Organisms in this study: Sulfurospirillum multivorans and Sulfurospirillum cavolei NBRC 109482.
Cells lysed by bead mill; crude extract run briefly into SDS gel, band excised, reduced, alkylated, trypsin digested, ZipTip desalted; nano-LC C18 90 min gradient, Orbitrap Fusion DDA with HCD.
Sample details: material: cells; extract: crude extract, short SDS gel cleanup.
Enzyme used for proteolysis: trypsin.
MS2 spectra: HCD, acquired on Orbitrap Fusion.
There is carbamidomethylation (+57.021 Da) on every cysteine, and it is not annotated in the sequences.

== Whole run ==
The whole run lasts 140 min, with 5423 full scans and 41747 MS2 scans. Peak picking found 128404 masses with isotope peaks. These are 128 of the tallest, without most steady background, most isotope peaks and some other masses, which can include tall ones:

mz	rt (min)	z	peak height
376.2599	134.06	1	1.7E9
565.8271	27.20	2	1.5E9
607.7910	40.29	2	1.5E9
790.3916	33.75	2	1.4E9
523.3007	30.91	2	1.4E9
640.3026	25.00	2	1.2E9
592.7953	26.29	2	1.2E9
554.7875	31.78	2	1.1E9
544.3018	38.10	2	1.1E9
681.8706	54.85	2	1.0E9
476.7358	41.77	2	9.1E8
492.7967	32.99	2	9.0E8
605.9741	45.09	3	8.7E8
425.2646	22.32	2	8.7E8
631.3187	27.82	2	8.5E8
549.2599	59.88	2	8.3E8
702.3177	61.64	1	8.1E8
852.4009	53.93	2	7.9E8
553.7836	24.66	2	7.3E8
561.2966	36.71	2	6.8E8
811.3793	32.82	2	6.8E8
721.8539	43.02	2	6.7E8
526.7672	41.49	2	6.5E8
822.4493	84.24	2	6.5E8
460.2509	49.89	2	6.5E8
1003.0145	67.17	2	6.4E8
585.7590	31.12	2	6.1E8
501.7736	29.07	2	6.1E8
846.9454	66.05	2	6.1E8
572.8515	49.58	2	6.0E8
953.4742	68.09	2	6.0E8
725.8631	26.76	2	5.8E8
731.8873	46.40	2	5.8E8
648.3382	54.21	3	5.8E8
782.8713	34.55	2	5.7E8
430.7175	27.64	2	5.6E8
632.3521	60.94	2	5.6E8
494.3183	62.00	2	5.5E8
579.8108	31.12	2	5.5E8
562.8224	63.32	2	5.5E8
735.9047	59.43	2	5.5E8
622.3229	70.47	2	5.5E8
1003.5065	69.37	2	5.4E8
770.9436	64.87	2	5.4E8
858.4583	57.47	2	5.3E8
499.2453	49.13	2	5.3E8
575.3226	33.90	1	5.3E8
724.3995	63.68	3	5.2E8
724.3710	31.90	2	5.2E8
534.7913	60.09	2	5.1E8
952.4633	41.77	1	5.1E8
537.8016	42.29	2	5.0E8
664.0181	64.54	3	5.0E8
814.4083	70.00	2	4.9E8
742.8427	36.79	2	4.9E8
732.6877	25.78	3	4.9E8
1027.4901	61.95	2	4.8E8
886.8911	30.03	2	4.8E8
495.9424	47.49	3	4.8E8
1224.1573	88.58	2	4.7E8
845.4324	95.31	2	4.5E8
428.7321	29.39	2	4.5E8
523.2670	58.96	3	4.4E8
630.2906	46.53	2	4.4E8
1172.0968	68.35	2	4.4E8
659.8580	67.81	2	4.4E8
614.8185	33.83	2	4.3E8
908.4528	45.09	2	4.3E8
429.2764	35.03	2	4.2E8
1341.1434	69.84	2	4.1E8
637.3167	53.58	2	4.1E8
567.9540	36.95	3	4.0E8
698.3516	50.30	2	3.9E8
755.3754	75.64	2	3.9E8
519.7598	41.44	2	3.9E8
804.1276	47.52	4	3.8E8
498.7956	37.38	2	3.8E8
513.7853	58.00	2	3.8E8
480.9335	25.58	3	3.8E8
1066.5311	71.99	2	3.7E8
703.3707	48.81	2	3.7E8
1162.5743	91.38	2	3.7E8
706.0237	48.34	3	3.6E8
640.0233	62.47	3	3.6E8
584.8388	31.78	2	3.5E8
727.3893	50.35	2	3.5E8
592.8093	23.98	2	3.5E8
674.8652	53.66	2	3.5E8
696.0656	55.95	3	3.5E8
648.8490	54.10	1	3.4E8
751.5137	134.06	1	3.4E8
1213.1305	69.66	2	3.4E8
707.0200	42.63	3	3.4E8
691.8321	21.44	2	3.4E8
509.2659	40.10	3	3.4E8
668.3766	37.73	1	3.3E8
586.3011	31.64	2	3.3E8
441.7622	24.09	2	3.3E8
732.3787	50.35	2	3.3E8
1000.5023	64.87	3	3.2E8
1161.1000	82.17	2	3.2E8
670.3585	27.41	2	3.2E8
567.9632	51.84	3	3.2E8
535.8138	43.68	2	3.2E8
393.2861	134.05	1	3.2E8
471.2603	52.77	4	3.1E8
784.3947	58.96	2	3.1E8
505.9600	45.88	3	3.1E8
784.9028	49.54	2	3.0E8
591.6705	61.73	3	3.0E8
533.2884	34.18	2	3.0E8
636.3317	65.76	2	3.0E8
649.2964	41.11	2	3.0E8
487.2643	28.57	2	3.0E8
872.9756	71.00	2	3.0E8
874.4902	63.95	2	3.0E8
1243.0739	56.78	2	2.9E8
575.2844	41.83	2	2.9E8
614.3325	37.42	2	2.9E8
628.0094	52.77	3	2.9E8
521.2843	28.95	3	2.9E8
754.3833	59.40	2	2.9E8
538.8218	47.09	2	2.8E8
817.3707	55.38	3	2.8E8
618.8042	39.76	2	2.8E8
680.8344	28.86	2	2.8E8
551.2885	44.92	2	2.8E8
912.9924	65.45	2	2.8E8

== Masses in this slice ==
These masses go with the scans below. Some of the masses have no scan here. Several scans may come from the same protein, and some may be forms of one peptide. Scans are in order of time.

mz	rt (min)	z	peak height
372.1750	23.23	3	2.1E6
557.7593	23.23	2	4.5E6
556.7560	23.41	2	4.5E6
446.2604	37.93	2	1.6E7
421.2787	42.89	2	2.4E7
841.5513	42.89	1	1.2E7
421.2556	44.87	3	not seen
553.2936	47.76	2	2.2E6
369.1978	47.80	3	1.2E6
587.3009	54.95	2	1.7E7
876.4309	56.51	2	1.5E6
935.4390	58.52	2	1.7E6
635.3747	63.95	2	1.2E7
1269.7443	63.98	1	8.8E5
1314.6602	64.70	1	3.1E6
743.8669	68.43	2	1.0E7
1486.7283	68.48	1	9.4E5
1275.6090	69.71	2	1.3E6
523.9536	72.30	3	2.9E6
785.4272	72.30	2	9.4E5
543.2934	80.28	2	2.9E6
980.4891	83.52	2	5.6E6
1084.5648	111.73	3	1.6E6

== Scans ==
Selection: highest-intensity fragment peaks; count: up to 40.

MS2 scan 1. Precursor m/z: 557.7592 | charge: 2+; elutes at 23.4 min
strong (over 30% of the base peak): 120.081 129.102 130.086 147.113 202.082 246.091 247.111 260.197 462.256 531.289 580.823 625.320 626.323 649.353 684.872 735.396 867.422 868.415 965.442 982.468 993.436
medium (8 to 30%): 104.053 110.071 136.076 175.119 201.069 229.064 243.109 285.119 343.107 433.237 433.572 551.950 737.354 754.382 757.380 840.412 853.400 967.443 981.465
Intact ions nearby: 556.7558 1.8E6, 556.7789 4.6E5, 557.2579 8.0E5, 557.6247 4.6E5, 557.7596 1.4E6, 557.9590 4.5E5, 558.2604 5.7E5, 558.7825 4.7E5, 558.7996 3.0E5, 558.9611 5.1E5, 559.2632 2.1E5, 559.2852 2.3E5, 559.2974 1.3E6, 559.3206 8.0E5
Proposed peptide: MNNQYSDLK as its M+2 isotope (99%)
Peak labels: y1+ = 147.11; y2+ = 260.20; y4+ = 462.26; y5+ = 625.32; y7+ = 867.42; y8+ = 981.47; b2+ = 246.09; y1-H2O+ = 129.10; y1-NH3+ = 130.09; b2-NH3+ = 229.06; b3-NH3+ = 343.11; imm. M = 104.05; imm. Y = 136.08; y5+ M+1 = 626.32; y8+ M+1 = 982.47

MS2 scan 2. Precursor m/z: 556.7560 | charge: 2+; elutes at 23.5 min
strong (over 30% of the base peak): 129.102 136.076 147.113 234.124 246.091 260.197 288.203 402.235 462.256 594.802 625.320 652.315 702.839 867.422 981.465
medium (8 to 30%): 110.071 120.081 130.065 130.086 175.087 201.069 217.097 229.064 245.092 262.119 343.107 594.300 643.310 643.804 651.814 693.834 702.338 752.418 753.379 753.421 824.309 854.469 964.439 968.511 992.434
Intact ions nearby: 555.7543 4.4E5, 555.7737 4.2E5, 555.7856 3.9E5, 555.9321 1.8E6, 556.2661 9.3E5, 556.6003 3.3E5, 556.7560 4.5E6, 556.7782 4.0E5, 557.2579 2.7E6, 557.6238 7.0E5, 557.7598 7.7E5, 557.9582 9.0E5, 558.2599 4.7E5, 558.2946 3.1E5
Proposed peptide: MNNQYSDLK (99%)
Peak labels: y1+ = 147.11; y2+ = 260.20; y4+ = 462.26; y5+ = 625.32; y6+ = 753.38; y7+ = 867.42; y8+ = 981.47; b2+ = 246.09; y1-H2O+ = 129.10; y1-NH3+ = 130.09; y8-NH3+ = 964.44; b2-NH3+ = 229.06; b3-NH3+ = 343.11; imm. Y = 136.08

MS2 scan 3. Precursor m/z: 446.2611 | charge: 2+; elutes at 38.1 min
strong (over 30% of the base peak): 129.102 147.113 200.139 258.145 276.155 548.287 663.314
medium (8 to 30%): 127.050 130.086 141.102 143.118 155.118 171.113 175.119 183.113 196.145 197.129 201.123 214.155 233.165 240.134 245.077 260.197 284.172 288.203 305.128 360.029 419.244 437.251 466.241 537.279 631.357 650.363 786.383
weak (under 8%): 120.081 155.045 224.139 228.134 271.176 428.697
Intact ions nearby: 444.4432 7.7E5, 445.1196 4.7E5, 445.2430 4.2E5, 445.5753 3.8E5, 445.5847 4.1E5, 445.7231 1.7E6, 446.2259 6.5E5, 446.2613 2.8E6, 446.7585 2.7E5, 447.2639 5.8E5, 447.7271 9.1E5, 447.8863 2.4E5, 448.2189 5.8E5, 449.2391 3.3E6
Proposed peptide: FLFTVHK (55%)
Peak labels: y1+ = 147.11; y2+ = 284.17; y5+ = 631.36; y1-H2O+ = 129.10; y1-NH3+ = 130.09; a2+ = 233.17; prec-H2O++ = 437.25; imm. F = 120.08

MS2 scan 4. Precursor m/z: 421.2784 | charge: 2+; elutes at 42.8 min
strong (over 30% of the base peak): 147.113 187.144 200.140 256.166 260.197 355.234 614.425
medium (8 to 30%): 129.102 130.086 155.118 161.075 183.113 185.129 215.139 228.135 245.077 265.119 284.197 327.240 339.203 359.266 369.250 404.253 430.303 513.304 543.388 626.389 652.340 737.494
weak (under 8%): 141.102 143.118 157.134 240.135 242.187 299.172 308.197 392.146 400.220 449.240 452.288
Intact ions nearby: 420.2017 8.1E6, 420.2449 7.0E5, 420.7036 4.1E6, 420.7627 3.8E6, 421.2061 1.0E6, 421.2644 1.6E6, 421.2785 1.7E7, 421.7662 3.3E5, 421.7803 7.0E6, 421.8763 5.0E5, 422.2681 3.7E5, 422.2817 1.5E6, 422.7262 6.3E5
Proposed peptide: NLAIAVIK (99%)
Peak labels: y1+ = 147.11; y2+ = 260.20; y3+ = 359.27; y4+ = 430.30; y5+ = 543.39; y6+ = 614.43; b2+ = 228.14; b3+ = 299.17; y1-H2O+ = 129.10; y1-NH3+ = 130.09; y2-H2O+ = 242.19; a2+ = 200.14; int LA-CO = 157.13; int LA = 185.13; int AIA = 256.17; int IAV = 284.20; int AIAV = 355.23; int LAIA = 369.25

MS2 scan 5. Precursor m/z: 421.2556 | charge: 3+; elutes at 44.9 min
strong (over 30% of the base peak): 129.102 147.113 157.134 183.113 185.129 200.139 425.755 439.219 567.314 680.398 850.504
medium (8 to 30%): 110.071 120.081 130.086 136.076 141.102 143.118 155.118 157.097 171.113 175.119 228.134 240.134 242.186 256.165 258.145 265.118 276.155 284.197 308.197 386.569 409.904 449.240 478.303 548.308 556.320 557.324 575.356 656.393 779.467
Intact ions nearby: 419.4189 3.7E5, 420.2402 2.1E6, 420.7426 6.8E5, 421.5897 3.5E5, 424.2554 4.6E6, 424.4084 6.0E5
Against scan 4, the neutral mass is about 420.20 Da heavier. Recurring here: that scan's b2+ and y1+. Moved by the same mass: scan 4's y2+ to 680.40 (y5+ here), y3+ to 779.47 (y6+ here), y4+ to 850.50 (y7+ here).
Proposed peptide: NLAIAVIKYEK (99%)
Peak labels: y1+ = 147.11; y2+ = 276.16; y3+ = 439.22; y4+ = 567.31; y5+ = 680.40; y6+ = 779.47; y7+ = 850.50; y7++ = 425.76; b2+ = 228.13; y1-H2O+ = 129.10; y1-NH3+ = 130.09; y2-H2O+ = 258.15; a2+ = 200.14; int AV-CO = 143.12; int LA-CO = 157.13; int AV = 171.11; int LA = 185.13; int IK = 242.19; int AIA = 256.17; int IAV = 284.20; imm. Y = 136.08

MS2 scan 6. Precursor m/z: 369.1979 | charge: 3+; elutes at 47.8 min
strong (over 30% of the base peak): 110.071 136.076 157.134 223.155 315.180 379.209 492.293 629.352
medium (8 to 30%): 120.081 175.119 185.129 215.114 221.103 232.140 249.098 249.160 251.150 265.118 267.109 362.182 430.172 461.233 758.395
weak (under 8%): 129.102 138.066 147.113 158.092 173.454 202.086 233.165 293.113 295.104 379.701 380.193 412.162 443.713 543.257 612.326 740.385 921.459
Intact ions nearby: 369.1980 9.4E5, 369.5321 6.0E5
Proposed peptide: ALYEHIFGR (99%)
Peak labels: y1+ = 175.12; y2+ = 232.14; y3+ = 379.21; y4+ = 492.29; y5+ = 629.35; y5++ = 315.18; y6+ = 758.40; y6++ = 379.70; y7+ = 921.46; y7++ = 461.23; b2+ = 185.13; y1-NH3+ = 158.09; y2-NH3+ = 215.11; y3-NH3+ = 362.18; y5-NH3+ = 612.33; y6-H2O+ = 740.39; a2+ = 157.13; int HI-CO = 223.16; int EH-H2O = 249.10; int HI = 251.15; int YE-CO = 265.12; int EH = 267.11; int YE = 293.11; int EHI = 380.19; int YEH-H2O = 412.16; int YEH = 430.17; int LYEH = 543.26; imm. H = 110.07; imm. F = 120.08; imm. Y = 136.08

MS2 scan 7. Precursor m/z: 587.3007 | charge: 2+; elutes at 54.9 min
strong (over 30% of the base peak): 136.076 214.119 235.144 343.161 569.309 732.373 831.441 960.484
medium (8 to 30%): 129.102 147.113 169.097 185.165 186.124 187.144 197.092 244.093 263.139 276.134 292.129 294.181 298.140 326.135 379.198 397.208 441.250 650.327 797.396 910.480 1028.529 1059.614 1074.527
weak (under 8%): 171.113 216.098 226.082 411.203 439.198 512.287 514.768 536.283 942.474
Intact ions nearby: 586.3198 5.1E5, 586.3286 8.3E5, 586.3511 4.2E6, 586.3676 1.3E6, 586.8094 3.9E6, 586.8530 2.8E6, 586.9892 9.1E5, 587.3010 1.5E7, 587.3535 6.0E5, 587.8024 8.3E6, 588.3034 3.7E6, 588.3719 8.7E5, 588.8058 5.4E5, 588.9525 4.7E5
Proposed peptide: VNEVYGAFFK (99%)
Peak labels: y1+ = 147.11; y2+ = 294.18; y3+ = 441.25; y4+ = 512.29; y5+ = 569.31; y6+ = 732.37; y7+ = 831.44; y8+ = 960.48; y9+ = 1074.53; b2+ = 214.12; b3+ = 343.16; y1-H2O+ = 129.10; y8-H2O+ = 942.47; b2-NH3+ = 197.09; b3-NH3+ = 326.14; a2+ = 186.12; int NE-CO = 216.10; int NE-H2O = 226.08; int VY-CO = 235.14; int NE = 244.09; int VY = 263.14; int GAF = 276.13; int YGA = 292.13; int YGAF = 439.20; imm. Y = 136.08

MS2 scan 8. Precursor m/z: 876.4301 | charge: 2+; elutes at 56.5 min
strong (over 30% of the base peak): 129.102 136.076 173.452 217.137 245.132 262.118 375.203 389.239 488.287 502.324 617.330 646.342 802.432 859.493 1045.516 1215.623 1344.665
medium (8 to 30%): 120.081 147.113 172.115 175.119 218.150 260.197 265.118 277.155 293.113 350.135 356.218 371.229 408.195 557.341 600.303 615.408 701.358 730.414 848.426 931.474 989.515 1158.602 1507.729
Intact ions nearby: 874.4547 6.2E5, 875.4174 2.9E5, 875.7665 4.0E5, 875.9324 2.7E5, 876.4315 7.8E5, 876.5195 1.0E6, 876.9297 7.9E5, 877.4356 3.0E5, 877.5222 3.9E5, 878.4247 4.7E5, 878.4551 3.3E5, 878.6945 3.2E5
Proposed peptide: MIYEGLNEGVGEELAK (99%)
Peak labels: y1+ = 147.11; y2+ = 218.15; y6+ = 646.34; y8+ = 802.43; y9+ = 931.47; y10+ = 1045.52; y11+ = 1158.60; y12+ = 1215.62; y13+ = 1344.67; y14+ = 1507.73; b2+ = 245.13; b3+ = 408.20; y1-H2O+ = 129.10; a2+ = 217.14; int YE-CO = 265.12; int IY = 277.16; int YE = 293.11; int YEG = 350.14; imm. Y = 136.08

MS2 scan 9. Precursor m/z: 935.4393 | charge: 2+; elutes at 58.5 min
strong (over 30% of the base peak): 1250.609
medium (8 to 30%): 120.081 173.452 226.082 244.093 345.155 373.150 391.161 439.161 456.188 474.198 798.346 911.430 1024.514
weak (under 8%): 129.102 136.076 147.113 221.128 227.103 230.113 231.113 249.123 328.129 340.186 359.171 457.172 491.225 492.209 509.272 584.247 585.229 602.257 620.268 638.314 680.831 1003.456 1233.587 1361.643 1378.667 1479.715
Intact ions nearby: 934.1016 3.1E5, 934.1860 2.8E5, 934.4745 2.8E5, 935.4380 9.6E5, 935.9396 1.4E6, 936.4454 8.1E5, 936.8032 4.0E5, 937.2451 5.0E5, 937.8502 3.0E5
Proposed peptide: ENFTQPEIICENFTK (99%)
Peak labels: y1+ = 147.11; y4+ = 509.27; y5+ = 638.31; y6+ = 798.35; y7+ = 911.43; y8+ = 1024.51; y10+ = 1250.61; y11+ = 1378.67; y12+ = 1479.72; b2+ = 244.09; b3+ = 391.16; b4+ = 492.21; b5+ = 620.27; y1-H2O+ = 129.10; y10-NH3+ = 1233.59; y11-NH3+ = 1361.64; y11-H2O++ = 680.83; b2-H2O+ = 226.08; b3-H2O+ = 373.15; b4-H2O+ = 474.20; b5-H2O+ = 602.26; int FT-CO = 221.13; int PE = 227.10; int TQ = 230.11; int FT-H2O = 231.11; int FT = 249.12; int PEI = 340.19; int NFTQ = 491.23; imm. F = 120.08

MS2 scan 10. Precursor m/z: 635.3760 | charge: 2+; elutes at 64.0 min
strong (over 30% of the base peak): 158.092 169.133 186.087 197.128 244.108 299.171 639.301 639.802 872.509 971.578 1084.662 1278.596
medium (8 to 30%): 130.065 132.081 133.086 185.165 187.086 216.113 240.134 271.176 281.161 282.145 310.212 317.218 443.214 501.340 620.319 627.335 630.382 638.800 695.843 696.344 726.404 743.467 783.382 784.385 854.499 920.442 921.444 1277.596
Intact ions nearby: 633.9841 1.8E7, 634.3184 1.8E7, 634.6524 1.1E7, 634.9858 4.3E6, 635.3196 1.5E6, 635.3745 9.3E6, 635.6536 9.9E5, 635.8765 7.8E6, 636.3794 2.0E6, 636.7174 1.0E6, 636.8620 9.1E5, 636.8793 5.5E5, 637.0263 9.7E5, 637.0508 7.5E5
Proposed peptide: NALVEIEAIAVK (99%)
Peak labels: y3+ = 317.22; y5+ = 501.34; y6+ = 630.38; y7+ = 743.47; y8+ = 872.51; y9+ = 971.58; y10+ = 1084.66; b2+ = 186.09; b3+ = 299.17; y8-H2O+ = 854.50; b3-H2O+ = 281.16; b3-NH3+ = 282.15; a2+ = 158.09; a3+ = 271.18; int EIEA = 443.21

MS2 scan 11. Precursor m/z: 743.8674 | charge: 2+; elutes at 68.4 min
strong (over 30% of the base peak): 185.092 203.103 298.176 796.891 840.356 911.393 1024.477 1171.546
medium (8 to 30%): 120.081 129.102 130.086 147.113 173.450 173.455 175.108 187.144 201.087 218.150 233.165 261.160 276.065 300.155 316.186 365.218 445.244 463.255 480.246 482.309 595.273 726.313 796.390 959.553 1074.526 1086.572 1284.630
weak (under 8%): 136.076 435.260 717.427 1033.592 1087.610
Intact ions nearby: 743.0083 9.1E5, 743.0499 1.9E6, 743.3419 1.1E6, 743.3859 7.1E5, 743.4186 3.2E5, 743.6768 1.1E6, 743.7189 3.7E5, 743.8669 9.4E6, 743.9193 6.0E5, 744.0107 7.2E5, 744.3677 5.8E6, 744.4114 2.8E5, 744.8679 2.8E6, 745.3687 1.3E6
Proposed peptide: TTIFLANMDDFAK (99%)
Peak labels: y1+ = 147.11; y2+ = 218.15; y3+ = 365.22; y4+ = 480.25; y5+ = 595.27; y6+ = 726.31; y7+ = 840.36; y8+ = 911.39; y9+ = 1024.48; y10+ = 1171.55; y11+ = 1284.63; b2+ = 203.10; b3+ = 316.19; b4+ = 463.26; y1-H2O+ = 129.10; y1-NH3+ = 130.09; b2-H2O+ = 185.09; b3-H2O+ = 298.18; b4-H2O+ = 445.24; a2+ = 175.11; a4+ = 435.26; int IF-CO = 233.17; int IF = 261.16; imm. F = 120.08
Likely also present: GIEVQEIITTLNR (2+), giving b3+ = 300.16; y6+ = 717.43; y8+ = 959.55; y9+ = 1087.61

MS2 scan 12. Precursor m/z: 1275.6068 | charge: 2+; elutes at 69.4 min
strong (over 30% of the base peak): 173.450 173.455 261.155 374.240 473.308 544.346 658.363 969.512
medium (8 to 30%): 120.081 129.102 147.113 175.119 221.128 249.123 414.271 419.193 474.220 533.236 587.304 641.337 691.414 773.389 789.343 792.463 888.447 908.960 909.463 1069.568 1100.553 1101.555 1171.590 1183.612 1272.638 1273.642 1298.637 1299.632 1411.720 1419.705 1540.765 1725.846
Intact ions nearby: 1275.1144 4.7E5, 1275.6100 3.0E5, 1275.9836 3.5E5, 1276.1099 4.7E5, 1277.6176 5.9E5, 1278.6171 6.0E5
Proposed peptide: no reliable match

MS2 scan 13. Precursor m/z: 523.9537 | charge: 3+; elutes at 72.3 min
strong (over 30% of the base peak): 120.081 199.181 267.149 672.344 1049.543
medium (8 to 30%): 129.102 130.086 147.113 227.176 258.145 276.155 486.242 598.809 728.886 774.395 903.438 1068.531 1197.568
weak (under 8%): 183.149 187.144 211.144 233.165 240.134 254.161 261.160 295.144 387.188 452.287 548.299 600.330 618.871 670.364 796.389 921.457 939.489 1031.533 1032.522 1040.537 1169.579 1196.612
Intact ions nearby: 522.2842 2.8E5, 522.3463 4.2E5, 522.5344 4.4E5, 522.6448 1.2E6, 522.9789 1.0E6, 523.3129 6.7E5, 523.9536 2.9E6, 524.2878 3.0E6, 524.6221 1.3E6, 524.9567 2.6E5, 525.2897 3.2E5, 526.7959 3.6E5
Proposed peptide: IIFFPRPFFEEK (99%)
Peak labels: y1+ = 147.11; y2+ = 276.16; y6+ = 796.39; y8+ = 1049.54; y9+ = 1196.61; y9++ = 598.81; y10++ = 672.34; y11++ = 728.89; b2+ = 227.18; y1-H2O+ = 129.10; y1-NH3+ = 130.09; y2-H2O+ = 258.15; y3-H2O+ = 387.19; y8-H2O+ = 1031.53; y8-NH3+ = 1032.52; a2+ = 199.18; int IF-CO = 233.17; int PR = 254.16; int IF = 261.16; int FF-CO = 267.15; int FF = 295.14; int FFPR = 548.30; int PRPFFE = 774.40; imm. F = 120.08

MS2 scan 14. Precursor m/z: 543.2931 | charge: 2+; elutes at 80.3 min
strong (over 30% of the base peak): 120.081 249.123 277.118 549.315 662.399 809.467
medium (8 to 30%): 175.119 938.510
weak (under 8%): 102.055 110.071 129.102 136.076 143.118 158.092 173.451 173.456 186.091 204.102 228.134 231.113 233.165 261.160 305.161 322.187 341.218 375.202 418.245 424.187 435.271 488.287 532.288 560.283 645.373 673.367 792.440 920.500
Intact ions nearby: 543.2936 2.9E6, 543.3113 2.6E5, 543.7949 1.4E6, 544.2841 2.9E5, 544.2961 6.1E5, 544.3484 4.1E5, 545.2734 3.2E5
Proposed peptide: FEFLNLFR (99%)
Peak labels: y1+ = 175.12; y2+ = 322.19; y3+ = 435.27; y4+ = 549.32; y5+ = 662.40; y6+ = 809.47; y7+ = 938.51; b2+ = 277.12; b3+ = 424.19; y1-NH3+ = 158.09; y2-NH3+ = 305.16; y3-NH3+ = 418.25; y4-NH3+ = 532.29; y5-NH3+ = 645.37; y6-NH3+ = 792.44; y7-H2O+ = 920.50; a2+ = 249.12; int LN = 228.13; int FL-CO = 233.17; int FL = 261.16; int LNL = 341.22; int FLN = 375.20; int FLNL = 488.29; imm. E = 102.06; imm. F = 120.08

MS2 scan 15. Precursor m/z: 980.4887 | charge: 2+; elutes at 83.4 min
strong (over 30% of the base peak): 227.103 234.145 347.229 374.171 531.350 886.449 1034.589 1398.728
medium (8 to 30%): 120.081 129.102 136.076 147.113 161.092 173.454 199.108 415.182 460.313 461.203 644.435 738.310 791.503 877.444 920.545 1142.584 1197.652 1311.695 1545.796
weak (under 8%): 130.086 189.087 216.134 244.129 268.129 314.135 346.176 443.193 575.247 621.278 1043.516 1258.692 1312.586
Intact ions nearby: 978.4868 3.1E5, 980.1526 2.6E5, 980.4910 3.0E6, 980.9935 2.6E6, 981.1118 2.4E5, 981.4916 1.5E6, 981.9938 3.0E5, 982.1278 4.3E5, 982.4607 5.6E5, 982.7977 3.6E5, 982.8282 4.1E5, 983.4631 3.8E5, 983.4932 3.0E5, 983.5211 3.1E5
Proposed peptide: TSPEFSNYNEFLALLSK (99%)
Peak labels: y1+ = 147.11; y2+ = 234.15; y3+ = 347.23; y4+ = 460.31; y5+ = 531.35; y6+ = 644.44; y7+ = 791.50; y8+ = 920.55; y9+ = 1034.59; y10+ = 1197.65; y11+ = 1311.70; y12+ = 1398.73; y13+ = 1545.80; y15++ = 886.45; b2+ = 189.09; b4+ = 415.18; y1-H2O+ = 129.10; y1-NH3+ = 130.09; y2-H2O+ = 216.13; y15-H2O++ = 877.44; b3-H2O+ = 268.13; a2+ = 161.09; int PE-CO = 199.11; int PE = 227.10; int SPE = 314.14; int PEF = 374.17; int SPEF = 461.20; int PEFSN = 575.25; int PEFSNY = 738.31; imm. F = 120.08; imm. Y = 136.08

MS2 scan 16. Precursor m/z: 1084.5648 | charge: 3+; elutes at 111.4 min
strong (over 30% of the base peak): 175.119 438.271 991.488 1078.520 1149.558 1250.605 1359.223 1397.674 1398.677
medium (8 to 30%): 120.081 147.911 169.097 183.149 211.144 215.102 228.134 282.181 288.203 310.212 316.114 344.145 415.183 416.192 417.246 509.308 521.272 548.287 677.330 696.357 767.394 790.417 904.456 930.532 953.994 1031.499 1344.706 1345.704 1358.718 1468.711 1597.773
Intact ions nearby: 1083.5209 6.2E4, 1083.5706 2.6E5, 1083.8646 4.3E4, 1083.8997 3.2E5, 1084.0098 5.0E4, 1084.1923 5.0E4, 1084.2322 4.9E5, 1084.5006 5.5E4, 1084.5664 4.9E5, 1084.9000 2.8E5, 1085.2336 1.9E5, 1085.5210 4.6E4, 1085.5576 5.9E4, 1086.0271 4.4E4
Proposed peptide: VDEAPALATYSLLPIVQAFTASSNIEMEIR as its M+2 isotope (90%) / VDEAPALATYSLLPIVQ(+0.98)AFTASSNIEMEIR as its M+1 isotope (10%)
Peak labels under the best match: y1+ = 175.12; y2+ = 288.20; y3+ = 417.25; y4+ = 548.29; y5+ = 677.33; y6+ = 790.42; y7+ = 904.46; y8+ = 991.49; y9+ = 1078.52; y10+ = 1149.56; y11+ = 1250.61; y12+ = 1397.67; y13+ = 1468.71; b2+ = 215.10; b3+ = 344.15; b4+ = 415.18; b7+ = 696.36; b8+ = 767.39; b10+ = 1031.50; b13+ = 1344.71; int AP = 169.10; int LP-CO = 183.15; int LP = 211.14; int VQ = 228.13; int PAL = 282.18; int PIV = 310.21; int DEA = 316.11; int PIVQ = 438.27; int PIVQA = 509.31; imm. F = 120.08; b13+ M+1 = 1345.70; y12+ M+1 = 1398.68

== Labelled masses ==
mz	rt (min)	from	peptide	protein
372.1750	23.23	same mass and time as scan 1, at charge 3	MNNQYSDLK as its M+2 isotope	AAA ATPase (A0AA86ALD5)
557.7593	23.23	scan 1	MNNQYSDLK as its M+2 isotope	AAA ATPase (A0AA86ALD5)
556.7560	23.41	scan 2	MNNQYSDLK	AAA ATPase (A0AA86ALD5)
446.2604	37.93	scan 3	FLFTVHK (uncertain)	AAA ATPase (A0AA86ALD5), if the peptide is right
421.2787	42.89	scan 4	NLAIAVIK	rplQ
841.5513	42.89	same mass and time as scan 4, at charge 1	NLAIAVIK	rplQ
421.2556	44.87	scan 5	NLAIAVIKYEK	rplQ
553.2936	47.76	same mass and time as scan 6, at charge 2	ALYEHIFGR	AAA ATPase (A0AA86ALD5)
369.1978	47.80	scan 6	ALYEHIFGR	AAA ATPase (A0AA86ALD5)
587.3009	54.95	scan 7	VNEVYGAFFK	Enamine/imine deaminase (A0AA86DYS3)
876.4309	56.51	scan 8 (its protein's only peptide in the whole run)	MIYEGLNEGVGEELAK	mntP (rests on one peptide)
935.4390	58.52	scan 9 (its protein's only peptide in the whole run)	ENFTQPEIICENFTK	Uncharacterized protein (A0AA86DYM1) (rests on one peptide)
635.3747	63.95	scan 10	NALVEIEAIAVK	Enamine/imine deaminase (A0AA86DYS3)
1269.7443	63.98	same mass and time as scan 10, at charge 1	NALVEIEAIAVK	Enamine/imine deaminase (A0AA86DYS3)
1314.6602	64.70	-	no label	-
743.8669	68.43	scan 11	TTIFLANMDDFAK	Enamine/imine deaminase (A0AA86DYS3)
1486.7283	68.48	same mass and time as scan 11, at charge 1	TTIFLANMDDFAK	Enamine/imine deaminase (A0AA86DYS3)
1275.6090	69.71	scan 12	no label	-
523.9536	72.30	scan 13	IIFFPRPFFEEK	AAA ATPase (A0AA86ALD5)
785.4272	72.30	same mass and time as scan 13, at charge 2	IIFFPRPFFEEK	AAA ATPase (A0AA86ALD5)
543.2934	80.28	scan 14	FEFLNLFR	AAA ATPase (A0AA86ALD5)
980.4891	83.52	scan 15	TSPEFSNYNEFLALLSK	AAA ATPase (A0AA86ALD5)
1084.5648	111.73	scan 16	VDEAPALATYSLLPIVQAFTASSNIEMEIR as its M+2 isotope	icd

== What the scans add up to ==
- Scans 1, 2, 6, 13, 14 and 15: 5 peptides of AAA ATPase (SMUL_1491, A0AA86ALD5). These scans cover residues 1-9, 71-82, 87-112 and 200-207 of its 269 residues. Scan 3 may belong here too.
- Scans 4 and 5: 2 peptides of Large ribosomal subunit protein bL17 (rplQ, A0A2D3WI95). These scans cover residues 23-33 of its 116 residues.
- Scans 7, 10 and 11: 3 peptides of Enamine/imine deaminase (SMUL_0666, A0AA86DYS3). These scans cover residues 73-95 and 112-123 of its 123 residues.